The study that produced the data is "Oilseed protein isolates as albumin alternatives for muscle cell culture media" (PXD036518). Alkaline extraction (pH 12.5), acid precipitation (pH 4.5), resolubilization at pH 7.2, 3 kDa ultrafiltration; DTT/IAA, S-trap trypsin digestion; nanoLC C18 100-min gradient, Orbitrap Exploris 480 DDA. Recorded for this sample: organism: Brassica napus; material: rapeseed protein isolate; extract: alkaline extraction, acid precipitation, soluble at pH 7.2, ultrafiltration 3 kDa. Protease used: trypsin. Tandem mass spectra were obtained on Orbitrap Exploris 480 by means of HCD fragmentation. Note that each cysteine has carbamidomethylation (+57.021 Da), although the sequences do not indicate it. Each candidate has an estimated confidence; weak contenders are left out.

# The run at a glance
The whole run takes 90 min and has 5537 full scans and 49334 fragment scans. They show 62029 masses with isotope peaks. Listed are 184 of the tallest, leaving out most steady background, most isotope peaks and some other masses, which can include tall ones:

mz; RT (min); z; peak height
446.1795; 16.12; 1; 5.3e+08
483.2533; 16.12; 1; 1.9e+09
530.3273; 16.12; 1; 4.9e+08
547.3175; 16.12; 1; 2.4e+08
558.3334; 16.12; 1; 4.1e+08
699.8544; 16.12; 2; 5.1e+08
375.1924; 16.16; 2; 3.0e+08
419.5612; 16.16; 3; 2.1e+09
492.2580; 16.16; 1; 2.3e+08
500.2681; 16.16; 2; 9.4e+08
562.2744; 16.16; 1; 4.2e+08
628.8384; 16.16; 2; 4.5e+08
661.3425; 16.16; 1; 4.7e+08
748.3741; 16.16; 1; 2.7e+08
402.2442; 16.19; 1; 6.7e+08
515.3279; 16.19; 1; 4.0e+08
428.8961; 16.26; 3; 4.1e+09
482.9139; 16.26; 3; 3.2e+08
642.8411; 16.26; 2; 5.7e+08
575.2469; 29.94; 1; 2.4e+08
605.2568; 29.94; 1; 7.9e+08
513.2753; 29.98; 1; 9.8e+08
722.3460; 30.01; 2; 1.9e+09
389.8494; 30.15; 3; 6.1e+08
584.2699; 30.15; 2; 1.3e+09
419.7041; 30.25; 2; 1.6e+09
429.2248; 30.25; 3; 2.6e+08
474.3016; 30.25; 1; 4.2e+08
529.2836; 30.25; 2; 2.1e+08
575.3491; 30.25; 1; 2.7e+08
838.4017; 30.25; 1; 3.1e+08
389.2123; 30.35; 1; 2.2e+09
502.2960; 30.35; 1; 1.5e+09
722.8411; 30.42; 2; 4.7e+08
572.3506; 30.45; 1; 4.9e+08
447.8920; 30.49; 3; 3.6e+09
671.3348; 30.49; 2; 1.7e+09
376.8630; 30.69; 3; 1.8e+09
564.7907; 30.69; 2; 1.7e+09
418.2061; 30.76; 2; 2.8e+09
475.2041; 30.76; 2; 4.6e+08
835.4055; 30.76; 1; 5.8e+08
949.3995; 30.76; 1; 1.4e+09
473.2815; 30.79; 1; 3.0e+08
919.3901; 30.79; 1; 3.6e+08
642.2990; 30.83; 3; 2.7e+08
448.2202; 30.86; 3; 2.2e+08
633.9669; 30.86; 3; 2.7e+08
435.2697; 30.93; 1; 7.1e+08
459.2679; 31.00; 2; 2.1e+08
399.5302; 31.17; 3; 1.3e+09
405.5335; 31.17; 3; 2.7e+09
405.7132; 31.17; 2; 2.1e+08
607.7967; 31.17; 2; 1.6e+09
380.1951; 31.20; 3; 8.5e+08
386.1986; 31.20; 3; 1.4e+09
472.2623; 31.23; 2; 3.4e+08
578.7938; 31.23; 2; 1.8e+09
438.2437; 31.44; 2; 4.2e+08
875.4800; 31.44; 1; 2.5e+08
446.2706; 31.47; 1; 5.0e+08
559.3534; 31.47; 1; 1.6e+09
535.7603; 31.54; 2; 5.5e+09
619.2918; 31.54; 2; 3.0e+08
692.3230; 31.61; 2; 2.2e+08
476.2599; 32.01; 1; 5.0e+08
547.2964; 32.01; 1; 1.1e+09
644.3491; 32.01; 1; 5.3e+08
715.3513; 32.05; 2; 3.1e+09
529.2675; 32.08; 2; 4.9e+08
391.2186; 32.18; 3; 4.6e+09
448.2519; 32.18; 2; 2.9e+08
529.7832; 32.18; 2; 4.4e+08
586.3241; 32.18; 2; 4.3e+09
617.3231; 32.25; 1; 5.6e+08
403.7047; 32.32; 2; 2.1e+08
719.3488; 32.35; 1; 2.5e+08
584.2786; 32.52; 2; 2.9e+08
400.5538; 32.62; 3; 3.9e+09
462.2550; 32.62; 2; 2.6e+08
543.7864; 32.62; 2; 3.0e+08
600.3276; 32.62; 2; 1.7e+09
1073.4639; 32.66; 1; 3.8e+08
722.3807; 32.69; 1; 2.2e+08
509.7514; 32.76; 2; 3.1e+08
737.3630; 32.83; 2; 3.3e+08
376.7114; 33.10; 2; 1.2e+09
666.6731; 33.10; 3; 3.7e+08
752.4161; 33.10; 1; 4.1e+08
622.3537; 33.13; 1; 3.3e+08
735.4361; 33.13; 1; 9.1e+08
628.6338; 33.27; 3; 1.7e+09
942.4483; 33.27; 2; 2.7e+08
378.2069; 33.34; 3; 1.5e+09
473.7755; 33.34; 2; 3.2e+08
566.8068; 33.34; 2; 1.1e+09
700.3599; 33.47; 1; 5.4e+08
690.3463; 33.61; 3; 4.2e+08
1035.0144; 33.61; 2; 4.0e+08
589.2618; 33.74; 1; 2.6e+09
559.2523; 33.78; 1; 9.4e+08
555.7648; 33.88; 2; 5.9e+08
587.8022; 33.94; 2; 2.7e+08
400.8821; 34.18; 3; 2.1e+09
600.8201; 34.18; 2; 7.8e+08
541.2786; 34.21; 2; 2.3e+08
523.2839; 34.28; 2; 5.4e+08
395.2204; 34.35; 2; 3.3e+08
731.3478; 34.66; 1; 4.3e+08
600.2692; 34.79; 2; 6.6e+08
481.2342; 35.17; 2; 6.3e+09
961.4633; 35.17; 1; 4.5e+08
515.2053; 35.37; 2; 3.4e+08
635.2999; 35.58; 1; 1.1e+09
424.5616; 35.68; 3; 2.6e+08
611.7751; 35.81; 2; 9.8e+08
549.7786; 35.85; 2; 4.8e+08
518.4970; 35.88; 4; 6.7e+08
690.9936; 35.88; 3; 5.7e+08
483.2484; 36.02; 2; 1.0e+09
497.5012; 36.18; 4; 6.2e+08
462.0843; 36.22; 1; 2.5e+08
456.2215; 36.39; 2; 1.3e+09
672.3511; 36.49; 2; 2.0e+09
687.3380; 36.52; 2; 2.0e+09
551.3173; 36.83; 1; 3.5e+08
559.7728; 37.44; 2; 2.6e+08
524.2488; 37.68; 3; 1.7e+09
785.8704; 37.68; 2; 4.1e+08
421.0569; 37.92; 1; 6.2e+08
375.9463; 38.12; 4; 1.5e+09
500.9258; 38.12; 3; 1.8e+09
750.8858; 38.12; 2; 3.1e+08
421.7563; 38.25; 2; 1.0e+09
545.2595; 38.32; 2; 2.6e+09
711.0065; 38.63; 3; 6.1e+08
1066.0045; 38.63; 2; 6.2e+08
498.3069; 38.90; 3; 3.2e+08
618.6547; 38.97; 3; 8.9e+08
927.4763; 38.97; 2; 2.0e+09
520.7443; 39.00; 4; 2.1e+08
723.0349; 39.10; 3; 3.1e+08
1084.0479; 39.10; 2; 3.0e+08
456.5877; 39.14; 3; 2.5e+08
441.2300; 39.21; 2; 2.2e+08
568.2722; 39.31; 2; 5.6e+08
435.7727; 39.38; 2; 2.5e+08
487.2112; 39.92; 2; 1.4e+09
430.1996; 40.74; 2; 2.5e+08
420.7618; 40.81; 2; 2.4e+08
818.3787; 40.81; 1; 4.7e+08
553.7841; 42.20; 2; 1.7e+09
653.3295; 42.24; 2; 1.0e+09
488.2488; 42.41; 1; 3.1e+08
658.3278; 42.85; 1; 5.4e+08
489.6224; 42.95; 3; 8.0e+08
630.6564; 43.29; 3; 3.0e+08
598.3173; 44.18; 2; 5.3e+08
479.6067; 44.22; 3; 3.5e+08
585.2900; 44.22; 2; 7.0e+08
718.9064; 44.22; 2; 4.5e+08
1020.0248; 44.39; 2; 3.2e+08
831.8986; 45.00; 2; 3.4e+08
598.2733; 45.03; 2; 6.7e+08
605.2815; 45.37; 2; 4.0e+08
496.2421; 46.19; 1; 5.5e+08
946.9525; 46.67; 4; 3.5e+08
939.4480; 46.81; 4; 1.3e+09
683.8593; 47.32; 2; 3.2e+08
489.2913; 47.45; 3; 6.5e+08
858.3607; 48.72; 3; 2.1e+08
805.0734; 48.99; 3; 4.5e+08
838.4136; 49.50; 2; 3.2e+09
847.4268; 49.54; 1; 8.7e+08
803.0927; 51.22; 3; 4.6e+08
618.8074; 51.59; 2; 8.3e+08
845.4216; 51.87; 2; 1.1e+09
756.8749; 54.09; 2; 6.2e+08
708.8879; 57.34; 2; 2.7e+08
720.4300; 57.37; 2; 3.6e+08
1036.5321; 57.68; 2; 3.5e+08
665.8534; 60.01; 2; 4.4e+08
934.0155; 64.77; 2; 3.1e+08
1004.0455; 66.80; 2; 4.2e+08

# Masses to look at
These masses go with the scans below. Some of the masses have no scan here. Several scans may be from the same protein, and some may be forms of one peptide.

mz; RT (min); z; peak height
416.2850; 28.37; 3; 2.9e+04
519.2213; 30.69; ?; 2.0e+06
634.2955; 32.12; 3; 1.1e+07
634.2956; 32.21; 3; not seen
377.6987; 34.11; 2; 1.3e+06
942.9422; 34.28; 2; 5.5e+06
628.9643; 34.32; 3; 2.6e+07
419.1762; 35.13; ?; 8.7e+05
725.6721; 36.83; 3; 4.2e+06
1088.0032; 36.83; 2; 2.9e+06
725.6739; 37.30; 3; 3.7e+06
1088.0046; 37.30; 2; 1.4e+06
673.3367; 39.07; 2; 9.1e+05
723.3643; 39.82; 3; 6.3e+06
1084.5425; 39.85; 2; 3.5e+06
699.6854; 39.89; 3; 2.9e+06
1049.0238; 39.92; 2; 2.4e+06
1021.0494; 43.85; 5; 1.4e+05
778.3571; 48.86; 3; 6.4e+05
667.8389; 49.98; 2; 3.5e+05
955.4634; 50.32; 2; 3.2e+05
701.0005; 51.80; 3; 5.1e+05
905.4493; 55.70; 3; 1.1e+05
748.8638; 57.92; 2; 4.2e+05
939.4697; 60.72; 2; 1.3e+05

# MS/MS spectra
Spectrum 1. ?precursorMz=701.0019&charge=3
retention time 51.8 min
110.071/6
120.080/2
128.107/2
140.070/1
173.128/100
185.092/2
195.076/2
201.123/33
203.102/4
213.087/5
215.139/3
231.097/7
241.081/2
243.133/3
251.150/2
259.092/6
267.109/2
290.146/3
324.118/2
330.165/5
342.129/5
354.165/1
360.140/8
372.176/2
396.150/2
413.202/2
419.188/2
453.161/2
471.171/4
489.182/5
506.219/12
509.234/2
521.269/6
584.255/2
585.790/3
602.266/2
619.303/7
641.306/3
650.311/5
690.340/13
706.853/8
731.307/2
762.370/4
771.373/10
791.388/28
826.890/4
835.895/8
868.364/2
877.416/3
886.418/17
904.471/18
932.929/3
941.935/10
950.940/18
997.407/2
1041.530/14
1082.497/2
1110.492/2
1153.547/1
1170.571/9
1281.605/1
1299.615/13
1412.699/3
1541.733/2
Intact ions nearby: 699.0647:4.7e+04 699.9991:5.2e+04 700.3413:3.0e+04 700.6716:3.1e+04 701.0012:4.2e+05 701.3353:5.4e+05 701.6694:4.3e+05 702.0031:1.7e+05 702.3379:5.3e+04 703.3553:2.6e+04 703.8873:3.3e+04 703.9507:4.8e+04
Candidates:
- SLETEEIEEHLTAISERD | 99%
Identified fragments:
- 173.128: a2
- 201.123: b2
- 791.388: y7
- 950.940: y16²⁺
- 904.471: y8
- 886.418: y15²⁺
- 1041.530: y9
- 690.340: y6
- 1299.615: y11
- 506.219: y4
- 941.935: y16-H2O²⁺
- 771.373: y13²⁺
- 1170.571: y10
- 835.895: y14²⁺
- 706.853: y12²⁺
- 360.140: int. ETE
- 619.303: y5
- 231.097: int. ET
- 259.092: int. EE
- 110.071: imm H
- 521.269: y9²⁺
- 213.087: int. ET-H2O
- 650.311: y11²⁺
- 330.165: b3
- 489.182: int. ETEE
- 342.129: int. ETE-H2O
- 762.370: y13-H2O²⁺
- 826.890: y14-H2O²⁺
- 203.102: int. ET-CO
- 215.139: int. LT
- 243.133: int. LE
- 1412.699: y12
- 585.790: y10²⁺
- 290.146: y2
- 641.306: y11-H2O²⁺
- 877.416: y15-H2O²⁺
- 241.081: int. EE-H2O
- 396.150: int. EEH
- 372.176: int. EEI
- 413.202: b4-H2O
- 419.188: y3
- 509.234: int. IEEH
- 251.150: int. HL
- 267.109: int. EH
- 1541.733: y13
- 1281.605: y11-H2O
- 354.165: int. EEI-H2O
- 1153.547: y10-NH3

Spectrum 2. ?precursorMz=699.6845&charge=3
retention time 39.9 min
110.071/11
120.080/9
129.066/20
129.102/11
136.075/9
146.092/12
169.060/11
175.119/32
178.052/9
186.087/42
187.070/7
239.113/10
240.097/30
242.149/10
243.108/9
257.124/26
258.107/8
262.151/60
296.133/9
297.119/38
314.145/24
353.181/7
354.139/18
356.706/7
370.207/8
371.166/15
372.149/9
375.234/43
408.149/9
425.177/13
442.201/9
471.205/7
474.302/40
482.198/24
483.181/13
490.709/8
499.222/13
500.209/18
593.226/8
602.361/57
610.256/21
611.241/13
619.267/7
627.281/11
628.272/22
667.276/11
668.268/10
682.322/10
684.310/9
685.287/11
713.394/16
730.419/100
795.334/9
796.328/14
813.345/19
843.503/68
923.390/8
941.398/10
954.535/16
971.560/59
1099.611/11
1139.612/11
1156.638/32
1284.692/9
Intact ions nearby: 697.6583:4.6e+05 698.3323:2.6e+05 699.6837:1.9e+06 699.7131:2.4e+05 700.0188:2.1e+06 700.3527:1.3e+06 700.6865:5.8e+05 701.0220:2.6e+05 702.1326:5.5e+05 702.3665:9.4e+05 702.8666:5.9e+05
Candidates:
- QQGGQ[Deamidated]QGQQGQQLQQVISR | 90%
- QQGGQQ[Deamidated]GQQGQQLQQVISR | 5%
The doubt is over which residue is modified.
Identified fragments, assuming the first:
- 730.419: y6
- 843.503: y7
- 262.151: y2
- 971.560: y8
- 602.361: y5
- 375.234: y3
- 186.087: int. QG
- 474.302: y4
- 297.119: b3-NH3
- 1156.638: y10
- 175.119: y1
- 240.097: b2-NH3
- 257.124: b2
- 482.198: b5-H2O
- 314.145: b3
- 628.272: b6
- 610.256: b6-H2O
- 813.345: b8
- 354.139: b4-NH3
- 500.209: b5
- 713.394: y6-NH3
- 954.535: y8-NH3
- 371.166: b4
- 483.181: b5-NH3
- 611.241: b6-NH3
- 1139.612: y10-NH3
- 685.287: b7
- 667.276: b7-H2O
- 1099.611: y9
- 239.113: b2-H2O
- 941.398: b9
- 668.268: b7-NH3
- 242.149: int. QL
- 372.149: int. QGGQ[Deamidated]
- 795.334: b8-H2O
- 1284.692: y11
- 243.108: int. QGG
- 296.133: b3-H2O
- 442.201: int. QGQQ
- 370.207: int. QQL
- 258.107: int. Q[Deamidated]Q
- 923.390: b9-H2O
- 187.070: int. GQ[Deamidated]
- 356.706: y6-H2O²⁺

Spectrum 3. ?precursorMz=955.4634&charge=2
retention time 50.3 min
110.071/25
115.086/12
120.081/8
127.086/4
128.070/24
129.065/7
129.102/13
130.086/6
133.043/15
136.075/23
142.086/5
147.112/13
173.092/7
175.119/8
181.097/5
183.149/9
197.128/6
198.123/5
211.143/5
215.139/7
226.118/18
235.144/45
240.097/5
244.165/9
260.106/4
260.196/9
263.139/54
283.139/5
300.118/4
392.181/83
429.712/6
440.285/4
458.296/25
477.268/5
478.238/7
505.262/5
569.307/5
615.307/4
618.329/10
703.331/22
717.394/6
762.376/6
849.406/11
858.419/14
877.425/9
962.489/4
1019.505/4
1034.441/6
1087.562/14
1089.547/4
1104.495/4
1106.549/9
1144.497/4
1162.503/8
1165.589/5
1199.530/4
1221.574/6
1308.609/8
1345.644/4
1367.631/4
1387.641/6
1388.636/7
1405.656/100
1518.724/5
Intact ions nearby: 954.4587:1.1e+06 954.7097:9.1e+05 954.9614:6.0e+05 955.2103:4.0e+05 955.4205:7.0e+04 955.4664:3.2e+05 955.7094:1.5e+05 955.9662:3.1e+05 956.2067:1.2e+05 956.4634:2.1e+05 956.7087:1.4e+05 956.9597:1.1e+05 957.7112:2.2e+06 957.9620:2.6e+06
Candidates:
- YVEIPSDSGISFNEQPK | 99%
Identified fragments:
- 1405.656: y13
- 392.181: b3
- 263.139: b2
- 235.144: a2
- 136.075: imm Y
- 703.331: y13²⁺
- 226.118: int. QP
- 129.102: y1-H2O
- 147.112: y1
- 849.406: y7
- 244.165: y2
- 1106.549: y10
- 183.149: int. IP-CO
- 1308.609: y12
- 120.081: imm F
- 1388.636: y13-NH3
- 762.376: y6
- 130.086: y1-NH3
- 1387.641: y13-H2O
- 1221.574: y11
- 477.268: a4
- 1518.724: y14
- 198.123: int. QP-CO
- 505.262: b4
- 211.143: int. IP
- 962.489: y8
- 1019.505: y9
- 615.307: y5
- 300.118: int. PSD

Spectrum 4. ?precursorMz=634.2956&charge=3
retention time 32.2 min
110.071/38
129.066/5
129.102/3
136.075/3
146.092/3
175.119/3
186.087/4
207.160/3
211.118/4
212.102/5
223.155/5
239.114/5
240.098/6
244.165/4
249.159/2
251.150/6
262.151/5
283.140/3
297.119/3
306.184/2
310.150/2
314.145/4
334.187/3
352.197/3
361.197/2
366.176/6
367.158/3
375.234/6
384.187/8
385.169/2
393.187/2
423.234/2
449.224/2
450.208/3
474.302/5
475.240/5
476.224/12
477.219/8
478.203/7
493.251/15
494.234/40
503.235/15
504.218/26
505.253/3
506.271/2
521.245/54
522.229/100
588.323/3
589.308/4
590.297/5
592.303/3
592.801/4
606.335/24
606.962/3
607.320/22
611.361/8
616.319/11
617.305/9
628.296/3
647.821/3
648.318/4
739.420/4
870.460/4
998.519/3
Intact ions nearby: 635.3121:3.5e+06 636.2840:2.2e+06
Candidates:
- QQGQM[Oxidation]Q[Deamidated]GQQMQHVISR | 50%
- QQGQ[Deamidated]M[Oxidation]QGQQMQHVISR | 25%
- QQGQM[Oxidation]QGQ[Deamidated]QMQHVISR | 15%
The doubt is over which residue is modified.
Identified fragments, assuming the first:
- 110.071: imm H
- 611.361: y5
- 240.098: b2-NH3
- 375.234: y3
- 262.151: y2
- 239.114: b2-H2O
- 474.302: y4
- 739.420: y6
- 870.460: y7
- 648.318: y11-H2O²⁺ M+1
- 314.145: b3
- 175.119: y1
- 628.296: prec-H2O³⁺
- 297.119: b3-NH3
- 647.821: y11-H2O²⁺
- 592.303: y10²⁺
- 998.519: y8
- 306.184: y5²⁺

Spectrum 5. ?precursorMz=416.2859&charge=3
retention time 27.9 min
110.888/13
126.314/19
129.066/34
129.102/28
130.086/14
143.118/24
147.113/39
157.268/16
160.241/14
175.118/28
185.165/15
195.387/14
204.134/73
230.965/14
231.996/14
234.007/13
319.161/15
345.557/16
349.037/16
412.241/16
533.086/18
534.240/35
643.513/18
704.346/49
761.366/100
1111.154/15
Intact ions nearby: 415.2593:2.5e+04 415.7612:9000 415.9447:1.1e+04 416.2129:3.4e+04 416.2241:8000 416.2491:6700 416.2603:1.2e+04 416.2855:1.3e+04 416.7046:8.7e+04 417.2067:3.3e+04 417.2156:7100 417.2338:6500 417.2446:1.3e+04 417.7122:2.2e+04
Candidates: no confident match

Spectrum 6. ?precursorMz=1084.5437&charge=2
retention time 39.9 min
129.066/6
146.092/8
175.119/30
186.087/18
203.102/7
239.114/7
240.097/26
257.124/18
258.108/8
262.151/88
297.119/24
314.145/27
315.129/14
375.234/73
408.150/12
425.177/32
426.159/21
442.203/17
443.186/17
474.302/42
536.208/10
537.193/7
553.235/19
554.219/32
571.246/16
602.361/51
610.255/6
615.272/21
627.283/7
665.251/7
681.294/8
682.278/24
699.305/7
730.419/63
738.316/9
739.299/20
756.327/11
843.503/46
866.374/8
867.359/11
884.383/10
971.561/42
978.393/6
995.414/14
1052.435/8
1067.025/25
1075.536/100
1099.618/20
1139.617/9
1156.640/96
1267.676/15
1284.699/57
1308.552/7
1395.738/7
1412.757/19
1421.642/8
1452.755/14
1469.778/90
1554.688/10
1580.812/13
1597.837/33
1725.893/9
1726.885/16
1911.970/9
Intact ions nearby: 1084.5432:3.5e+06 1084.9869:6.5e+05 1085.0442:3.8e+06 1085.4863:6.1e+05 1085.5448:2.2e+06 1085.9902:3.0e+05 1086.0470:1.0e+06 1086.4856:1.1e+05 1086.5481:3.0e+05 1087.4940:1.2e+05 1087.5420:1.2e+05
Candidates:
- QQGQ[Deamidated]QQGQQGQQLQQVISR | 90%
- QQGQQ[Deamidated]QGQQGQQLQQVISR | 5%
The doubt is over which residue is modified.
Identified fragments, assuming the first:
- 1075.536: prec-H2O²⁺
- 1156.640: y10
- 1469.778: y13
- 262.151: y2
- 375.234: y3
- 730.419: y6
- 1284.699: y11
- 602.361: y5
- 843.503: y7
- 474.302: y4
- 971.561: y8
- 1597.837: y14
- 425.177: b4-H2O
- 554.219: b5-NH3
- 175.119: y1
- 314.145: b3
- 240.097: b2-NH3
- 682.278: b6-NH3
- 297.119: b3-NH3
- 426.159: b4-NH3
- 1099.618: y9
- 739.299: b7-NH3
- 1412.757: y12
- 553.235: b5-H2O
- 186.087: int. QG
- 257.124: b2
- 443.186: b4
- 442.203: int. QQGQ
- 571.246: b5
- 1726.885: y15 M+1
- 1267.676: y11-NH3
- 315.129: int. QGQ[Deamidated]
- 1452.755: y13-NH3
- 995.414: b9-NH3
- 1580.812: y14-NH3
- 867.359: b8-NH3
- 756.327: b7
- 884.383: b8
- 1139.617: y10-NH3
- 1911.970: y17
- 738.316: b7-H2O
- 1725.893: y15
- 1421.642: b13-NH3
- 1052.435: b10-NH3
- 258.108: int. Q[Deamidated]Q
- 681.294: b6-H2O
- 866.374: b8-H2O
- 1308.552: b12-NH3
- 699.305: b6
- 239.114: b2-H2O
- 1395.738: y12-NH3

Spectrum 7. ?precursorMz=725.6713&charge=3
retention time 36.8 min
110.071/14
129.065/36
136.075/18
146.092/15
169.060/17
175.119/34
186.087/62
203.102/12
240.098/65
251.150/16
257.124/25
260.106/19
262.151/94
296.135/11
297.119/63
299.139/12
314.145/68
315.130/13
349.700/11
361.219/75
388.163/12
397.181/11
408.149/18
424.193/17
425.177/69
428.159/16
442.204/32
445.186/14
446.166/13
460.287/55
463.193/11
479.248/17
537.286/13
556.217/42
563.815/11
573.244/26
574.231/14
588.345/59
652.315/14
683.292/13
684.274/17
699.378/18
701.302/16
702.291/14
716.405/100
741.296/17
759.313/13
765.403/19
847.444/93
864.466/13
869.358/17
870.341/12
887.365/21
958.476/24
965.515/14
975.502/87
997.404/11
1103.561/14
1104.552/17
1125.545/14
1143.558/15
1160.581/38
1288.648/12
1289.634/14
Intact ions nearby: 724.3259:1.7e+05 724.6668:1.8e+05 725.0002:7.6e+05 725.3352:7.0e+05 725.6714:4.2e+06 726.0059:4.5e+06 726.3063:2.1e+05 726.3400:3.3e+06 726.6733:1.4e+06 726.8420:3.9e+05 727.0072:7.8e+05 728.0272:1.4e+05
Candidates:
- QQGQMQGQ[Deamidated]QGQQMQQVVSR | 70%
- QQGQMQ[Deamidated]GQQGQQMQQVVSR | 20%
The doubt is over which residue is modified.
Identified fragments, assuming the first:
- 716.405: y6
- 262.151: y2
- 847.444: y7
- 975.502: y8
- 361.219: y3
- 425.177: b4-NH3
- 314.145: b3
- 240.098: b2-NH3
- 297.119: b3-NH3
- 186.087: int. QG
- 588.345: y5
- 460.287: y4
- 556.217: b5-NH3
- 1160.581: y10
- 175.119: y1
- 442.204: b4
- 573.244: b5
- 257.124: b2
- 958.476: y8-NH3
- 887.365: b8
- 260.106: int. QM
- 699.378: y6-NH3
- 741.296: b7-NH3
- 424.193: b4-H2O
- 684.274: b6-NH3
- 479.248: y8-H2O²⁺
- 869.358: b8-H2O
- 701.302: b6
- 1143.558: y10-NH3
- 445.186: int. QGQM
- 1103.561: y9
- 683.292: b6-H2O
- 446.166: int. MQGQ[Deamidated]
- 315.130: int. QGQ[Deamidated]
- 388.163: int. QMQ
- 1288.648: y11
- 870.341: b8-NH3
- 349.700: y6-H2O²⁺
- 296.135: b3-H2O
- 997.404: b9-H2O

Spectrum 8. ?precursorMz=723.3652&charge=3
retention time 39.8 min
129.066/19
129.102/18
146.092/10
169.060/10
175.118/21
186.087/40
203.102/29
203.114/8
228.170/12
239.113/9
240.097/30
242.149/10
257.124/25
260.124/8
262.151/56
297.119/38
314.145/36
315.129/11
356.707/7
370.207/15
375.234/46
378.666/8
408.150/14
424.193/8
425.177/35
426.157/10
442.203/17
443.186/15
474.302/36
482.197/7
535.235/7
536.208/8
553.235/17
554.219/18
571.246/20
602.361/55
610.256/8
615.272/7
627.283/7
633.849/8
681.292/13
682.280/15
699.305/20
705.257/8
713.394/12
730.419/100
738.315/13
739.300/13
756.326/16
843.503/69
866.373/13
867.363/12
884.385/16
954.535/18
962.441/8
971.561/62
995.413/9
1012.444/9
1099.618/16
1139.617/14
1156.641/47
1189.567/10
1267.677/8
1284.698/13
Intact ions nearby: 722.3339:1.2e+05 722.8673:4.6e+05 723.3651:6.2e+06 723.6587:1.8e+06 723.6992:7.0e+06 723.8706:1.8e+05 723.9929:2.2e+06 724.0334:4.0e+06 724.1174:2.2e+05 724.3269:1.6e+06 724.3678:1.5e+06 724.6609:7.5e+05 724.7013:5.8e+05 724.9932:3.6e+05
Same neutral mass as scan 6, in a different charge state and at about the same time. A modification may sit on another residue here, which would move the fragments between the two sites. The peaks in common include scan 6's y4, y5, y6, y7, y8, y9, y10 and y11.
Candidates:
- QQGQQ[Deamidated]QGQQGQQLQQVISR | 75%
- QQGQ[Deamidated]QQGQQGQQLQQVISR | 20%
The doubt is over which residue is modified.
Identified fragments, assuming the first:
- 730.419: y6
- 843.503: y7
- 971.561: y8
- 262.151: y2
- 602.361: y5
- 1156.641: y10
- 375.234: y3
- 186.087: int. QG
- 297.119: b3-NH3
- 314.145: b3
- 474.302: y4
- 425.177: b4-NH3
- 240.097: b2-NH3
- 257.124: b2
- 175.118: y1
- 571.246: b5
- 699.305: b6
- 954.535: y8-NH3
- 554.219: b5-NH3
- 553.235: b5-H2O
- 442.203: b4
- 884.385: b8
- 1099.618: y9
- 756.326: b7
- 443.186: int. QGQQ[Deamidated]
- 370.207: int. QQL
- 682.280: b6-NH3
- 1139.617: y10-NH3
- 1284.698: y11
- 681.292: b6-H2O
- 866.373: b8-H2O
- 739.300: b7-NH3
- 738.315: b7-H2O
- 713.394: y6-NH3
- 867.363: b8-NH3
- 315.129: int. GQQ[Deamidated]
- 242.149: int. QL
- 239.113: b2-H2O
- 1012.444: b9
- 995.413: b9-NH3
- 424.193: b4-H2O
- 633.849: y11-H2O²⁺
- 1267.677: y11-NH3
- 356.707: y6-H2O²⁺

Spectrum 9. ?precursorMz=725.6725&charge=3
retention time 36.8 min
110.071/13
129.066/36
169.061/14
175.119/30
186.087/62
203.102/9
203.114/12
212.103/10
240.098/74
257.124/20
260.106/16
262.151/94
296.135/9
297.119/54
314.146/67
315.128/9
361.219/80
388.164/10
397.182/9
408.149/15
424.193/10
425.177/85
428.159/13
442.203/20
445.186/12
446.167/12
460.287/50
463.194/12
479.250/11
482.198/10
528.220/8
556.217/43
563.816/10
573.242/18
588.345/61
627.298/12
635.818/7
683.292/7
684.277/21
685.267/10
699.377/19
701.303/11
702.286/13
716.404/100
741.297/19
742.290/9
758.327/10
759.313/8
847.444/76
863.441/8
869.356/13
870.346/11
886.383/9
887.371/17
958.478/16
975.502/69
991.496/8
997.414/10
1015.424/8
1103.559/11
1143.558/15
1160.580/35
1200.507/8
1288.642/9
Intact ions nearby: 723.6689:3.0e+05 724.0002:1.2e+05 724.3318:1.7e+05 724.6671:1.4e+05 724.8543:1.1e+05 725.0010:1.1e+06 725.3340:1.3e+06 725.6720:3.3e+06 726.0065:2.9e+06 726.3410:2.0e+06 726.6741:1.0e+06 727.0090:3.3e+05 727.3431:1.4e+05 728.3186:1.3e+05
Candidates:
- QQGQMQGQ[Deamidated]QGQQMQQVVSR | 55%
- QQGQMQ[Deamidated]GQQGQQMQQVVSR | 35%
The doubt is over which residue is modified.
Identified fragments, assuming the first:
- 716.404: y6
- 262.151: y2
- 425.177: b4-NH3
- 361.219: y3
- 847.444: y7
- 240.098: b2-NH3
- 975.502: y8
- 314.146: b3
- 186.087: int. QG
- 588.345: y5
- 297.119: b3-NH3
- 460.287: y4
- 556.217: b5-NH3
- 1160.580: y10
- 175.119: y1
- 684.277: b6-NH3
- 442.203: b4
- 257.124: b2
- 741.297: b7-NH3
- 699.377: y6-NH3
- 573.242: b5
- 887.371: b8
- 260.106: int. QM
- 958.478: y8-NH3
- 1143.558: y10-NH3
- 869.356: b8-H2O
- 446.167: int. MQGQ[Deamidated]
- 445.186: int. QGQM
- 1103.559: y9
- 479.250: y8-H2O²⁺
- 870.346: b8-NH3
- 701.303: b6
- 388.164: int. QMQ
- 424.193: b4-H2O
- 758.327: b7
- 997.414: b9-H2O
- 315.128: int. QGQ[Deamidated]
- 296.135: b3-H2O
- 1288.642: y11
- 1015.424: b9
- 1200.507: b11
- 635.818: y11-H2O²⁺
- 683.292: b6-H2O

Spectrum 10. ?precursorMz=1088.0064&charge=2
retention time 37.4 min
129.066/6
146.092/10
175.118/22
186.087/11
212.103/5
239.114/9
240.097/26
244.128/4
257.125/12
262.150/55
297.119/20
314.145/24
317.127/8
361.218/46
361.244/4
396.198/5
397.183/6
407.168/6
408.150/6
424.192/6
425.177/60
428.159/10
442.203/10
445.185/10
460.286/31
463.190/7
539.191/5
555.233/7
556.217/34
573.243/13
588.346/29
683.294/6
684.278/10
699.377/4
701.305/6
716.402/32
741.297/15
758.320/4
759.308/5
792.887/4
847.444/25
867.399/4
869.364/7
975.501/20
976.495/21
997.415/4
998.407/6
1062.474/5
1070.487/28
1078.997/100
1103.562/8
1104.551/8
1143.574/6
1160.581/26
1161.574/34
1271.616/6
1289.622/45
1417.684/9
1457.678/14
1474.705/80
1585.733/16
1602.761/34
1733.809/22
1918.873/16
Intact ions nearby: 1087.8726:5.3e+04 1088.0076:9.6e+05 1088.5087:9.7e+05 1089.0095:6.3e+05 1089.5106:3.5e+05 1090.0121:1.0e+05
Candidates:
- QQGQMQGQQ[Deamidated]GQQMQQVVSR | 95%
Identified fragments:
- 1078.997: prec-H2O²⁺
- 1474.705: y13
- 425.177: b4-NH3
- 262.150: y2
- 361.218: y3
- 1289.622: y11
- 1602.761: y14
- 556.217: b5-NH3
- 716.402: y6
- 460.286: y4
- 588.346: y5
- 240.097: b2-NH3
- 1160.581: y10
- 847.444: y7
- 314.145: b3
- 1733.809: y15
- 175.118: y1
- 975.501: y8
- 297.119: b3-NH3
- 1918.873: y17
- 1585.733: y14-NH3
- 741.297: b7-NH3
- 1457.678: y13-NH3
- 573.243: b5
- 257.125: b2
- 186.087: int. QG
- 442.203: b4
- 684.278: b6-NH3
- 445.185: int. QGQM
- 1417.684: y12
- 239.114: b2-H2O
- 1103.562: y9
- 317.127: int. GQM
- 555.233: b5-H2O
- 869.364: b8-NH3
- 424.192: b4-H2O
- 683.294: b6-H2O
- 1271.616: y11-H2O
- 701.305: b6
- 998.407: b9-NH3
- 699.377: y6-NH3
- 867.399: y15²⁺
- 997.415: b9-H2O
- 758.320: b7
- 792.887: y14-H2O²⁺

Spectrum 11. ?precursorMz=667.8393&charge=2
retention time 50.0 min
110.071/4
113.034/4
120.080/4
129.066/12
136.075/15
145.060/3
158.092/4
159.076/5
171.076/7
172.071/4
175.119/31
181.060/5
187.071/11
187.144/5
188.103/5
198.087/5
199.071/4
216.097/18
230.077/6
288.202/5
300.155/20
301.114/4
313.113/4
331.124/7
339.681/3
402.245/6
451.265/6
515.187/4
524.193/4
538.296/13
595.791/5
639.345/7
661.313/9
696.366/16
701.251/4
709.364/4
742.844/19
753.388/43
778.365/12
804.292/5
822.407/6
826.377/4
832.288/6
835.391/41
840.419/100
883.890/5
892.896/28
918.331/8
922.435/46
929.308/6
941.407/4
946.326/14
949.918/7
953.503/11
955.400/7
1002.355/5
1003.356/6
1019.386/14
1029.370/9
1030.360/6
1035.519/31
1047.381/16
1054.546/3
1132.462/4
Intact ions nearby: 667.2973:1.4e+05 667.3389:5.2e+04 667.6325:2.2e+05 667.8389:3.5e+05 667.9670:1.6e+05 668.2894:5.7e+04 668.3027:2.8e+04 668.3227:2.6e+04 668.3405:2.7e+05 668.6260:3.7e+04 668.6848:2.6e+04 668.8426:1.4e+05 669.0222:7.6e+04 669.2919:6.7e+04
Candidates:
- DAILSGNFDQVR | 99%
Identified fragments:
- 922.435: y8
- 175.119: y1
- 1035.519: y9
- 300.155: b3
- 187.071: b2
- 402.245: y3
- 159.076: a2
- 120.080: imm F
- 158.092: y1-NH3

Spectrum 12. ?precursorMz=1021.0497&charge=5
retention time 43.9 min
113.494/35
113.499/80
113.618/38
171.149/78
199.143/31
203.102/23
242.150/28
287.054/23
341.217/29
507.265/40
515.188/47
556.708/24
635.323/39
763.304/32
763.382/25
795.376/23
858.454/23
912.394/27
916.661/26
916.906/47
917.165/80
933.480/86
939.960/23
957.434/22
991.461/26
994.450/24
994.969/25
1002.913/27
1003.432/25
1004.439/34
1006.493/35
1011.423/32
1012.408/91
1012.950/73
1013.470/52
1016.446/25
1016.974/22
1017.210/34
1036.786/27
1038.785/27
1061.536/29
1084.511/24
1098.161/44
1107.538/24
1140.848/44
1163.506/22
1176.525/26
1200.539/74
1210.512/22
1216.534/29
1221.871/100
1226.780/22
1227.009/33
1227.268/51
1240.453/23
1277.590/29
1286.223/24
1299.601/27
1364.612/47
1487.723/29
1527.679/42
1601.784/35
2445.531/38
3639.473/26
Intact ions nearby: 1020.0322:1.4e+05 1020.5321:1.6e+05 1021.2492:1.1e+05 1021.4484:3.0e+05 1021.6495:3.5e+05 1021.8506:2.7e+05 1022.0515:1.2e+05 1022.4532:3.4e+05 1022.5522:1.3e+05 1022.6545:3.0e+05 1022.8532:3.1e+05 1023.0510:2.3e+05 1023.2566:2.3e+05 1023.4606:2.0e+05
Candidates: not identified

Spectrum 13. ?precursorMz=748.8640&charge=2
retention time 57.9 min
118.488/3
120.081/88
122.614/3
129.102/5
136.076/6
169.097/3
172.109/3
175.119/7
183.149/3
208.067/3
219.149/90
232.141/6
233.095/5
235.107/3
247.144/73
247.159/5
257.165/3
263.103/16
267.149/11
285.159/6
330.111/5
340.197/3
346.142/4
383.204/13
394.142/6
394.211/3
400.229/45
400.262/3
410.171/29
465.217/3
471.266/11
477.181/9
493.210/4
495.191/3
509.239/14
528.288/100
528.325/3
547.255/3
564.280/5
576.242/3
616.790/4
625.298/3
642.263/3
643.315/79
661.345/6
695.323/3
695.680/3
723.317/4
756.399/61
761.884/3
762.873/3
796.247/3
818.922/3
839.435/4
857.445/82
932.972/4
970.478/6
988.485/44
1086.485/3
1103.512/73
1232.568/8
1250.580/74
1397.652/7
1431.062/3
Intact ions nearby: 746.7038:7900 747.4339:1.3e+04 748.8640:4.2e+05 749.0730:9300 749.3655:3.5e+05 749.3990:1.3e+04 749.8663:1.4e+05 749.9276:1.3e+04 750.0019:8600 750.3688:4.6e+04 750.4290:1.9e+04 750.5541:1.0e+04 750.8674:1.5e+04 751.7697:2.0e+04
Candidates:
- VFFDMTLDGAPAGR | 99%
Identified fragments:
- 528.288: y6
- 219.149: a2
- 120.081: imm F
- 857.445: y9
- 643.315: y7
- 1250.580: y12
- 247.144: b2
- 1103.512: y11
- 756.399: y8
- 400.229: y4
- 988.485: y10
- 410.171: int. FFD
- 263.103: int. FD
- 509.239: b4
- 383.204: y4-NH3
- 471.266: y5
- 1232.568: y12-H2O
- 1397.652: y13
- 175.119: y1
- 394.142: int. FDM
- 232.141: y2
- 970.478: y10-H2O
- 233.095: int. MT
- 723.317: b6-H2O
- 616.790: y12-H2O²⁺
- 839.435: y9-H2O
- 169.097: int. AP
- 394.211: b3
- 1086.485: y11-NH3
- 625.298: y7-H2O
- 235.107: int. FD-CO
- 495.191: int. FDMT

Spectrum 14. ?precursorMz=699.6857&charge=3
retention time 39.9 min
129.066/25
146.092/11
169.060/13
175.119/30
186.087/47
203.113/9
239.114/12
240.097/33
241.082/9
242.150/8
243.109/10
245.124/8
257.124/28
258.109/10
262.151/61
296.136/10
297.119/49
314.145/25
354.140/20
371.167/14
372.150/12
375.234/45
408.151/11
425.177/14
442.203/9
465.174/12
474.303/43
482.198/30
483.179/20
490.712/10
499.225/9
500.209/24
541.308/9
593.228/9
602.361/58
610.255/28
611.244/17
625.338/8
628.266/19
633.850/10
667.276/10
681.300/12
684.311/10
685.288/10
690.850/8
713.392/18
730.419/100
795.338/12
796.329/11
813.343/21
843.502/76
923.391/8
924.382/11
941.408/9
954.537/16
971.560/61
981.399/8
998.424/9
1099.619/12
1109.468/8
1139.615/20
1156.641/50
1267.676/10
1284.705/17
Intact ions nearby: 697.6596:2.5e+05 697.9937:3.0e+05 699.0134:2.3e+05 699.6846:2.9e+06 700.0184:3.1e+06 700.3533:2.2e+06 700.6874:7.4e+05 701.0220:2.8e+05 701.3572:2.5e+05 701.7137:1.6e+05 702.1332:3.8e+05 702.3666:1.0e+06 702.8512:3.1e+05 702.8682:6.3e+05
Same precursor as scan 2 and at about the same time. Shared peaks include that scan's y4, y5, y6, y7, y8, y9, y10 and y11.
Candidates:
- QQGGQ[Deamidated]QGQQGQQLQQVISR | 80%
- QQGGQQ[Deamidated]GQQGQQLQQVISR | 15%
The doubt is over which residue is modified.
Identified fragments, assuming the first:
- 730.419: y6
- 843.502: y7
- 262.151: y2
- 971.560: y8
- 602.361: y5
- 1156.641: y10
- 297.119: b3-NH3
- 186.087: int. QG
- 375.234: y3
- 474.303: y4
- 240.097: b2-NH3
- 482.198: b5-H2O
- 175.119: y1
- 257.124: b2
- 610.255: b6-H2O
- 314.145: b3
- 500.209: b5
- 813.343: b8
- 354.140: b4-NH3
- 483.179: b5-NH3
- 1139.615: y10-NH3
- 628.266: b6
- 713.392: y6-NH3
- 1284.705: y11
- 611.244: b6-NH3
- 954.537: y8-NH3
- 371.167: b4
- 795.338: b8-H2O
- 1099.619: y9
- 239.114: b2-H2O
- 372.150: int. QGGQ[Deamidated]
- 924.382: b9-NH3
- 685.288: b7
- 633.850: y11-H2O²⁺
- 243.109: int. QGG
- 1267.676: y11-NH3
- 258.109: int. Q[Deamidated]Q
- 667.276: b7-H2O
- 296.136: b3-H2O
- 998.424: b10
- 541.308: y9-H2O²⁺
- 442.203: int. QGQQ
- 941.408: b9
- 242.150: int. QL
- 245.124: y2-NH3
- 923.391: b9-H2O
- 981.399: b10-NH3
- 1109.468: b11-NH3

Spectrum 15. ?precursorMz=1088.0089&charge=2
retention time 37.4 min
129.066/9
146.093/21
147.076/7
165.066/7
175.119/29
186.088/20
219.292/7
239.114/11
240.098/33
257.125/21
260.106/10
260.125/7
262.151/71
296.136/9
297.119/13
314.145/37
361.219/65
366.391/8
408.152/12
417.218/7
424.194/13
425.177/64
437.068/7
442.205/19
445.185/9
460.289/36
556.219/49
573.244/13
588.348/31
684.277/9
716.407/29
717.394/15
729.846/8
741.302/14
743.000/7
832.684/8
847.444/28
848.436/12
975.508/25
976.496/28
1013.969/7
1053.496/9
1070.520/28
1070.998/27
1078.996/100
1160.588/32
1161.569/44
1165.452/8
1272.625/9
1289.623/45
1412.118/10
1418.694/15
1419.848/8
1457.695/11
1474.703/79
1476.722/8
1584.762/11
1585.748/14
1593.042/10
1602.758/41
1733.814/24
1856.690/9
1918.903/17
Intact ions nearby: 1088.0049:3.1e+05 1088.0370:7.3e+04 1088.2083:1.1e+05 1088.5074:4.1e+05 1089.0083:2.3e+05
Same precursor as scan 10 and at about the same time. A modification may sit on another residue here, which would move the fragments between the two sites. Shared peaks include that scan's y6, y7, y8, y11, y13, y14, y15 and y17.
Candidates:
- QQGQMQGQQGQ[Deamidated]QMQQVVSR | 55%
- QQGQMQGQQGQQ[Deamidated]MQQVVSR | 25%
- QQGQMQGQQ[Deamidated]GQQMQQVVSR | 15%
- QQGQMQGQQGQQMQ[Deamidated]QVVSR | 5%
The doubt is over which residue is modified.
Identified fragments, assuming the first:
- 1078.996: prec-H2O²⁺
- 1474.703: y13
- 262.151: y2
- 361.219: y3
- 425.177: b4-NH3
- 556.219: b5-NH3
- 1289.623: y11
- 1161.569: y10
- 1602.758: y14
- 314.145: b3
- 460.289: y4
- 240.098: b2-NH3
- 588.348: y5
- 175.119: y1
- 716.407: y6
- 847.444: y7
- 975.508: y8
- 1733.814: y15
- 257.125: b2
- 186.088: int. QG
- 442.205: b4
- 1918.903: y17
- 741.302: b7-NH3
- 1585.748: y14-NH3
- 573.244: b5
- 297.119: b3-NH3
- 424.194: b4-H2O
- 239.114: b2-H2O
- 1584.762: y14-H2O
- 1457.695: y13-NH3
- 260.106: int. QM
- 296.136: b3-H2O
- 684.277: b6-NH3
- 445.185: int. QGQM

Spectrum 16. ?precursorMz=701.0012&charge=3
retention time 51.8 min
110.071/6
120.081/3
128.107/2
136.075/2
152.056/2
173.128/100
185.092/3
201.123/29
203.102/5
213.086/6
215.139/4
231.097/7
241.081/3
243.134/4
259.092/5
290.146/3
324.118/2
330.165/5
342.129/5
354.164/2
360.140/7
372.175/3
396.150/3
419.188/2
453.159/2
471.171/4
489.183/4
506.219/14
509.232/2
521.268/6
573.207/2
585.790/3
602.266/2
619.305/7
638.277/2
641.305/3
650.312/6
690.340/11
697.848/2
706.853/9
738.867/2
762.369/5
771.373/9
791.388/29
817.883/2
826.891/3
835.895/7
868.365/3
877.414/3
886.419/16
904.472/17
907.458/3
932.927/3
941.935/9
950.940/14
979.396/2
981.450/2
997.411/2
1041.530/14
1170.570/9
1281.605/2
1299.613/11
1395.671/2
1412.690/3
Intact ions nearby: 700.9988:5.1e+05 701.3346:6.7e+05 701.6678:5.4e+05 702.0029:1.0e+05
The same precursor as scan 1 and at about the same time. Recurring here: scan 1's y11, y11²⁺, y12, y12²⁺, y13²⁺, y14²⁺, y15²⁺ and y16²⁺.
Candidates:
- SLETEEIEEHLTAISERD | 99%
Identified fragments:
- 173.128: a2
- 201.123: b2
- 791.388: y7
- 904.472: y8
- 886.419: y15²⁺
- 506.219: y4
- 1041.530: y9
- 950.940: y16²⁺
- 690.340: y6
- 1299.613: y11
- 941.935: y16-H2O²⁺
- 771.373: y13²⁺
- 1170.570: y10
- 706.853: y12²⁺
- 835.895: y14²⁺
- 619.305: y5
- 360.140: int. ETE
- 231.097: int. ET
- 521.268: y9²⁺
- 213.086: int. ET-H2O
- 110.071: imm H
- 650.312: y11²⁺
- 762.369: y13-H2O²⁺
- 259.092: int. EE
- 330.165: b3
- 203.102: int. ET-CO
- 342.129: int. ETE-H2O
- 489.183: int. ETEE
- 243.134: int. LE
- 215.139: int. LT
- 641.305: y11-H2O²⁺
- 290.146: y2
- 1412.690: y12
- 877.414: y15-H2O²⁺
- 241.081: int. EE-H2O
- 585.790: y10²⁺
- 826.891: y14-H2O²⁺
- 396.150: int. EEH
- 372.175: int. EEI
- 1395.671: y12-NH3
- 509.232: int. IEEH
- 697.848: y12-H2O²⁺
- 1281.605: y11-H2O
- 354.164: int. EEI-H2O
- 419.188: y3

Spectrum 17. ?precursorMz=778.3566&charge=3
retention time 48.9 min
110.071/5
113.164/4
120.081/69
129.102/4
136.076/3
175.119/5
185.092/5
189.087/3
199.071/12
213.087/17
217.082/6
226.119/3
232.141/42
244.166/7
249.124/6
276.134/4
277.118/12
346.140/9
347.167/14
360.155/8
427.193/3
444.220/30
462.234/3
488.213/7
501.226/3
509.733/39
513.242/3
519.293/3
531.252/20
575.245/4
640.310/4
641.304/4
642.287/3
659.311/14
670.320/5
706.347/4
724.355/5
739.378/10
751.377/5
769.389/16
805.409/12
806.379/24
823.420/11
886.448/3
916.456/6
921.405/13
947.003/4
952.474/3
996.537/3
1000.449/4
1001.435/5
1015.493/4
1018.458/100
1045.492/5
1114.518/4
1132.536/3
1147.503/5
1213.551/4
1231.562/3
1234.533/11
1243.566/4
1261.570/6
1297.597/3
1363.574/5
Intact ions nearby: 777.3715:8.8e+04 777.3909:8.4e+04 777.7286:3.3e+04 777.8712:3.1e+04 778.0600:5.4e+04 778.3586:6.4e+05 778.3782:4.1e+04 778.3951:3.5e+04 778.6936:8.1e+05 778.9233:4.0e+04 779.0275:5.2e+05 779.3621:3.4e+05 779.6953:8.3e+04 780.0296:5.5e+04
Candidates: no reliable match

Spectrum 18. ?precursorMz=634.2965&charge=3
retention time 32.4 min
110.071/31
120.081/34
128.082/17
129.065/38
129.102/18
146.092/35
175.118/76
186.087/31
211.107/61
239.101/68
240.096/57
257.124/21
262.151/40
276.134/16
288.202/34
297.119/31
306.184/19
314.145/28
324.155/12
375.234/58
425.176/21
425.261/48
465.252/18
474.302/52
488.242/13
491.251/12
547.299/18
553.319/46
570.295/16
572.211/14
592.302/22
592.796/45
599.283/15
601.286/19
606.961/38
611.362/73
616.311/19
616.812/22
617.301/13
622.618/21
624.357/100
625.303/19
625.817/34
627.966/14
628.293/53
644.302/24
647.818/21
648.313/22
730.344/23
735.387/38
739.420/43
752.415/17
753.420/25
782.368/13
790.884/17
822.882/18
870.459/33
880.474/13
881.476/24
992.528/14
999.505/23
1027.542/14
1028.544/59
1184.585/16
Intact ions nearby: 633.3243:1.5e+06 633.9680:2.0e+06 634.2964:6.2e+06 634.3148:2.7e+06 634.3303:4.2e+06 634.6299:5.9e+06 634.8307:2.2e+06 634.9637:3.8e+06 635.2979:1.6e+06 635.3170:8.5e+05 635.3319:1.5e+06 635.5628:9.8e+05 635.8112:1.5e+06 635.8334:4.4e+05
Candidates:
- QQGQM[Oxidation]QGQQ[Deamidated]MQHVISR | 90%
- QQGQM[Oxidation]QGQ[Deamidated]QMQHVISR | 5%
The doubt is over which residue is modified.
Identified fragments, assuming the first:
- 175.118: y1
- 611.362: y5
- 375.234: y3
- 240.096: b2-NH3
- 628.293: prec-H2O³⁺
- 474.302: y4
- 592.796: y10²⁺
- 739.420: y6
- 262.151: y2
- 870.459: y7
- 110.071: imm H
- 186.087: int. QG
- 297.119: b3-NH3
- 314.145: b3
- 999.505: y8
- 730.344: y12²⁺
- 648.313: y11-NH3²⁺
- 257.124: b2
- 647.818: y11-H2O²⁺
- 425.176: b4-NH3
- 306.184: y5²⁺
- 822.882: y14²⁺
- 790.884: y14-CH4SO²⁺
- 1184.585: y10
- 572.211: b5-NH3
- 491.251: y8-H2O²⁺

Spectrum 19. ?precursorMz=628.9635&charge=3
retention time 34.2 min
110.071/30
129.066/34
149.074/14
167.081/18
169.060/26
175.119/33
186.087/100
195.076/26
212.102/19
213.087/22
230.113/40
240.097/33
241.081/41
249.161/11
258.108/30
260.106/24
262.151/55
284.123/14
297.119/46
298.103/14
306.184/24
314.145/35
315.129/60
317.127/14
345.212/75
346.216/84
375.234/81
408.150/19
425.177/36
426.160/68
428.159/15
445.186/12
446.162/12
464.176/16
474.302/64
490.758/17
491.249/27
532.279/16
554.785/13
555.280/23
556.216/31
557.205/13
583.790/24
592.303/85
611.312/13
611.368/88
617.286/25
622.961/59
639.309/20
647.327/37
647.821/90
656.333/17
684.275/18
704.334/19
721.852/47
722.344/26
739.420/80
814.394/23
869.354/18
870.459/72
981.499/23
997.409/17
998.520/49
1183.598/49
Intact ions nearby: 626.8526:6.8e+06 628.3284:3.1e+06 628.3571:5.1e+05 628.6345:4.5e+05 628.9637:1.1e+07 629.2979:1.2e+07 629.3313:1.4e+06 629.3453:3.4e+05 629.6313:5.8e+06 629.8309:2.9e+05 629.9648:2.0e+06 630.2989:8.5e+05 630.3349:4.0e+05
Against scan 18, this peptide measures about 16.00 Da lighter. Shared peaks include scan 18's y1, y2, y3, y4, y5²⁺, y6 and y7.
Candidates:
- QQ[Deamidated]GQMQGQQMQHVISR | 98%
Identified fragments:
- 186.087: int. GQ
- 647.821: y11-NH3²⁺
- 592.303: y10²⁺
- 375.234: y3
- 739.420: y6
- 870.459: y7
- 426.160: b4-NH3
- 474.302: y4
- 315.129: b3
- 622.961: prec-H2O³⁺
- 262.151: y2
- 998.520: y8
- 1183.598: y10
- 721.852: y12²⁺
- 297.119: b3-H2O
- 241.081: b2-NH3
- 230.113: a2
- 647.327: y11-H2O²⁺
- 425.177: b4-H2O
- 314.145: int. QGQ
- 175.119: y1
- 240.097: b2-H2O
- 556.216: b5-H2O
- 110.071: imm H
- 258.108: b2
- 491.249: y8-NH3²⁺
- 583.790: y10-NH3²⁺
- 260.106: int. QM
- 306.184: y5²⁺
- 814.394: y14²⁺
- 981.499: y8-NH3
- 555.280: y9-NH3²⁺
- 684.275: b6-H2O
- 869.354: b8-H2O
- 490.758: y8-H2O²⁺
- 656.333: y11²⁺
- 997.409: b9-H2O
- 298.103: b3-NH3
- 317.127: int. GQM
- 554.785: y9-H2O²⁺
- 557.205: b5-NH3
- 445.186: int. GQMQ

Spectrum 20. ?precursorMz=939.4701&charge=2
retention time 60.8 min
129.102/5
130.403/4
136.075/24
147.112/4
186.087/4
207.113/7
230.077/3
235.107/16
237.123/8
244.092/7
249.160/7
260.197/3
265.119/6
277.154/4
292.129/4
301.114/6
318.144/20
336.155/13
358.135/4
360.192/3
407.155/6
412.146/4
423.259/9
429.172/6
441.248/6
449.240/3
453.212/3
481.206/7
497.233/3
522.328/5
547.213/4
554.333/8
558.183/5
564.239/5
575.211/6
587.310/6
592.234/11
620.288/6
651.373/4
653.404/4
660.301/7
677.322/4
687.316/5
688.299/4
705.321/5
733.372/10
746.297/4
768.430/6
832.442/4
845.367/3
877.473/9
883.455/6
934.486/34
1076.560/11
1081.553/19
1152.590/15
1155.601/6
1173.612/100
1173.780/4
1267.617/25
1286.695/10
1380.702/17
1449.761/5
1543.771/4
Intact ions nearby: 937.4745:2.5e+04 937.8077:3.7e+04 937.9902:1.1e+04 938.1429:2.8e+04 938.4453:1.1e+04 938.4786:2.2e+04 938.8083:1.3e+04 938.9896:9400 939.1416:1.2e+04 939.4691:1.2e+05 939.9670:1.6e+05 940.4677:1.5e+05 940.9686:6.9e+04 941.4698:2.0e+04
Candidates:
- ANDQYLPPFVIVDDSGK | 99%
Identified fragments:
- 1173.612: y11
- 136.075: imm Y
- 592.234: b5
- 1076.560: y10
- 1286.695: y12
- 733.372: y7
- 554.333: int. PPFVI
- 244.092: int. DQ
- 249.160: int. YL-CO
- 620.288: y6
- 575.211: b5-NH3
- 429.172: b4
- 1155.601: y11-H2O
- 301.114: b3
- 587.310: y11²⁺
- 407.155: int. DQY
- 441.248: int. PPFV
- 1449.761: y13
- 705.321: b6
- 564.239: a5
- 129.102: y1-H2O
- 688.299: b6-NH3
- 832.442: y8
- 653.404: int. PPFVIV
- 277.154: int. YL
- 147.112: y1
- 677.322: a6
- 292.129: int. QY
- 186.087: b2
- 412.146: b4-NH3
- 358.135: int. NDQ
- 230.077: int. ND

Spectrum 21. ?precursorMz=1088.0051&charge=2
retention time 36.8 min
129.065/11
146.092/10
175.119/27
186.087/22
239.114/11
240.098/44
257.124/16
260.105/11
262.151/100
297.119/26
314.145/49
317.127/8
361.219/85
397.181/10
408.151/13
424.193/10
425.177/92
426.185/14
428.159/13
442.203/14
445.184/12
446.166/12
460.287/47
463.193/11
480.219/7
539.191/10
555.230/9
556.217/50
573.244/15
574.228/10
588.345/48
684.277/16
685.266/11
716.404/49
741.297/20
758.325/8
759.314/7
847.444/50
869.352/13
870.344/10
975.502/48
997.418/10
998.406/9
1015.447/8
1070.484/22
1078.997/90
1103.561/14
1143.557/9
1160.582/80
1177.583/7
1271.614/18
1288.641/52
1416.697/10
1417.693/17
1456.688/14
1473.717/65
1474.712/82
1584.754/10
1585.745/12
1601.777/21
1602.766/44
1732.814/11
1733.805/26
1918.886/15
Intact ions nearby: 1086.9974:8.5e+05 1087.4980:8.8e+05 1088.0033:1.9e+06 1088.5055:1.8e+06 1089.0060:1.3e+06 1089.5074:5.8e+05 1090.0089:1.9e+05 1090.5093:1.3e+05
The same precursor as scan 10. A modification may sit on another residue here, which would move the fragments between the two sites. Recurring here: scan 10's y6, y7, y8, y9, y10, y14, y15 and y17.
Candidates:
- QQGQMQ[Deamidated]GQQGQQMQQVVSR | 55%
- QQGQMQGQ[Deamidated]QGQQMQQVVSR | 45%
The doubt is over which residue is modified.
Identified fragments, assuming the first:
- 262.151: y2
- 425.177: b4-NH3
- 1078.997: prec-H2O²⁺
- 361.219: y3
- 1474.712: y13 M+1
- 1160.582: y10
- 1473.717: y13
- 1288.641: y11
- 847.444: y7
- 556.217: b5-NH3
- 314.145: b3
- 716.404: y6
- 975.502: y8
- 588.345: y5
- 460.287: y4
- 1602.766: y14
- 240.098: b2-NH3
- 175.119: y1
- 1733.805: y15
- 297.119: b3-NH3
- 186.087: int. QG
- 741.297: b7-H2O
- 1271.614: y11-NH3
- 1417.693: y12 M+1
- 257.124: b2
- 684.277: b6-H2O
- 573.244: b5
- 1918.886: y17
- 1103.561: y9
- 1456.688: y13-NH3
- 442.203: b4
- 869.352: b8-H2O
- 1585.745: y14-NH3
- 445.184: int. QGQM
- 685.266: b6-NH3
- 260.105: int. QM
- 239.114: b2-H2O
- 1416.697: y12
- 424.193: b4-H2O
- 1584.754: y14-H2O
- 997.418: b9-H2O
- 870.344: b8-NH3
- 1143.557: y10-NH3
- 998.406: b9-NH3
- 555.230: b5-H2O
- 317.127: int. GQM
- 759.314: b7

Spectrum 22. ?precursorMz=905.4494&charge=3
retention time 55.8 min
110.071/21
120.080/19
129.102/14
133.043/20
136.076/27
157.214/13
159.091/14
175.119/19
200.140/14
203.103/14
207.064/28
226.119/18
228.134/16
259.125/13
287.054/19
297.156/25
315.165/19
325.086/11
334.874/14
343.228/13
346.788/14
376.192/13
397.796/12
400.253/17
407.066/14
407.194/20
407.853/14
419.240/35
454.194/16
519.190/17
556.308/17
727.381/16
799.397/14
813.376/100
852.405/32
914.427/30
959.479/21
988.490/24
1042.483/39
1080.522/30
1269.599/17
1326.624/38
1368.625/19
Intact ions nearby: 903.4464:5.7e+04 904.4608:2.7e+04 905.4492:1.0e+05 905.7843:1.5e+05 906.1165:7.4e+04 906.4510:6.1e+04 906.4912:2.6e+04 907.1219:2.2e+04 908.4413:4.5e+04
Candidates:
- IGGSLQDQVIYDVGNLQTPCHPFR | 99%
Identified fragments:
- 813.376: y6
- 1042.483: y8
- 1326.624: y11
- 419.240: y3
- 852.405: y14²⁺
- 914.427: y7
- 136.076: imm Y
- 297.156: b4-H2O
- 110.071: imm H
- 407.194: y6²⁺
- 133.043: imm C(cam)
- 175.119: y1
- 315.165: b4
- 120.080: imm F
- 556.308: b6
- 1269.599: y10
- 228.134: b3
- 200.140: a3
- 799.397: b8

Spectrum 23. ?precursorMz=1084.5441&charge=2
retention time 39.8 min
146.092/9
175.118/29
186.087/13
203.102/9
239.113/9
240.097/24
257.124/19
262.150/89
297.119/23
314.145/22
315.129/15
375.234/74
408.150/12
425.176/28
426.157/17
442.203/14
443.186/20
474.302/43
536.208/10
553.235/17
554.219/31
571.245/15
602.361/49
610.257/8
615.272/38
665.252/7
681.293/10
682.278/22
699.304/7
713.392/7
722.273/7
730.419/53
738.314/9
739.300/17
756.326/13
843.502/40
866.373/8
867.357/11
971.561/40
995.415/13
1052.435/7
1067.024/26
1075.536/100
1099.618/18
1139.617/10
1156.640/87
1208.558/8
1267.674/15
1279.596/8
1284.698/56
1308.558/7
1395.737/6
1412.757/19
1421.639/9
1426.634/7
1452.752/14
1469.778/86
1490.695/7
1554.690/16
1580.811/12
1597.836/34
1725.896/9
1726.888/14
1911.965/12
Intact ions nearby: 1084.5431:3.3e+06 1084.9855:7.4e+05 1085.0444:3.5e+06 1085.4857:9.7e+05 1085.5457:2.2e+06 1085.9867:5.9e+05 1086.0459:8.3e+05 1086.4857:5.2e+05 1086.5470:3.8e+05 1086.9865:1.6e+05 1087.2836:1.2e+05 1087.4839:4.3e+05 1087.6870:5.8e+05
The same precursor as scan 6 and at about the same time. Shared peaks include scan 6's y9, y10, y11, y12, y13, y14, y15 and y17.
Candidates:
- QQGQ[Deamidated]QQGQQGQQLQQVISR | 90%
- QQGQQ[Deamidated]QGQQGQQLQQVISR | 5%
The doubt is over which residue is modified.
Identified fragments, assuming the first:
- 1075.536: prec-H2O²⁺
- 262.150: y2
- 1156.640: y10
- 1469.778: y13
- 375.234: y3
- 1284.698: y11
- 730.419: y6
- 602.361: y5
- 474.302: y4
- 843.502: y7
- 971.561: y8
- 1597.836: y14
- 554.219: b5-NH3
- 175.118: y1
- 425.176: b4-H2O
- 240.097: b2-NH3
- 297.119: b3-NH3
- 682.278: b6-NH3
- 314.145: b3
- 443.186: b4
- 1412.757: y12
- 257.124: b2
- 1099.618: y9
- 553.235: b5-H2O
- 739.300: b7-NH3
- 426.157: b4-NH3
- 571.245: b5
- 1267.674: y11-NH3
- 315.129: int. QGQ[Deamidated]
- 1726.888: y15 M+1
- 442.203: int. QQGQ
- 1452.752: y13-NH3
- 995.415: b9-NH3
- 186.087: int. QG
- 756.326: b7
- 1580.811: y14-NH3
- 1911.965: y17
- 867.357: b8-NH3
- 1139.617: y10-NH3
- 681.293: b6-H2O
- 1725.896: y15
- 1421.639: b13-NH3
- 738.314: b7-H2O
- 239.113: b2-H2O
- 866.373: b8-H2O
- 1308.558: b12-NH3
- 699.304: b6
- 1052.435: b10-NH3
- 713.392: y6-NH3
- 1395.737: y12-NH3

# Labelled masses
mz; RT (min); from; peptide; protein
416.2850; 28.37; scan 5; unlabelled; -
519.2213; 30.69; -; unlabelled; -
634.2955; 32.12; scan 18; QQGQM[Oxidation]QGQQ[Deamidated]MQHVISR (site uncertain); a variant or close relative of NAP1
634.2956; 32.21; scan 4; QQGQM[Oxidation]Q[Deamidated]GQQMQHVISR (site uncertain); a variant or close relative of NAP1
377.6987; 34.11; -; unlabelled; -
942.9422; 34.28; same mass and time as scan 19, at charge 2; QQ[Deamidated]GQMQGQQMQHVISR; a variant or close relative of NAP1
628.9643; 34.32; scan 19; QQ[Deamidated]GQMQGQQMQHVISR; a variant or close relative of NAP1
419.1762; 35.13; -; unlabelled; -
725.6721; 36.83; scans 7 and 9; QQGQMQGQ[Deamidated]QGQQMQQVVSR (site uncertain); a variant or close relative of NAP1
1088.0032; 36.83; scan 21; QQGQMQ[Deamidated]GQQGQQMQQVVSR (site uncertain); a variant or close relative of NAP1
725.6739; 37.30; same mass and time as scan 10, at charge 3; QQGQMQGQQ[Deamidated]GQQMQQVVSR; a variant or close relative of NAP1
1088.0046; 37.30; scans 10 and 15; QQGQMQGQQ[Deamidated]GQQMQQVVSR; a variant or close relative of NAP1
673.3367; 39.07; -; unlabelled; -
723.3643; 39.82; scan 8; QQGQQ[Deamidated]QGQQGQQLQQVISR (site uncertain); a variant or close relative of NAP1
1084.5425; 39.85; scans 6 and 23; QQGQ[Deamidated]QQGQQGQQLQQVISR (site uncertain); a variant or close relative of NAP1
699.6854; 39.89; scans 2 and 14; QQGGQ[Deamidated]QGQQGQQLQQVISR (site uncertain); a variant or close relative of NAP1
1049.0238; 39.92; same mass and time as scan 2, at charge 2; QQGGQ[Deamidated]QGQQGQQLQQVISR (site uncertain); a variant or close relative of NAP1
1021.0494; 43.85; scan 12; unlabelled; -
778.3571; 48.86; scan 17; unlabelled; -
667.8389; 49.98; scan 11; DAILSGNFDQVR; phosphoglycerate mutase (2,3-diphosphoglycerate-independent) (A0A078GN60)
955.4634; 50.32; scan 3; YVEIPSDSGISFNEQPK; phosphoglycerate mutase (2,3-diphosphoglycerate-independent) (A0A078GN60)
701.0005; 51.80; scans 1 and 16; SLETEEIEEHLTAISERD; Proteasome subunit alpha type (A0ABQ8CKC6)
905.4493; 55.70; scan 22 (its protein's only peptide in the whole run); IGGSLQDQVIYDVGNLQTPCHPFR; hypothetical protein (A0A817BF91) (rests on one peptide)
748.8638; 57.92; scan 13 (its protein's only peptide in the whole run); VFFDMTLDGAPAGR; Peptidyl-prolyl cis-trans isomerase (A0ABQ8EGF8) (rests on one peptide)
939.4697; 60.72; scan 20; ANDQYLPPFVIVDDSGK; phosphoglycerate mutase (2,3-diphosphoglycerate-independent) (A0A078GN60)

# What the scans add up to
- Scans 2, 4, 6, 7, 8, 9, 10, 14, 15, 18, 19, 21 and 23: 4 peptides of Napin (NAP1, P17333) or of its close relatives.
- Scans 3, 11 and 20: 3 peptides of phosphoglycerate mutase (2,3-diphosphoglycerate-independent) (BnaC05g43970D, A0A078GN60). These scans cover residues 254-270, 385-401 and 413-424 of its 560 residues.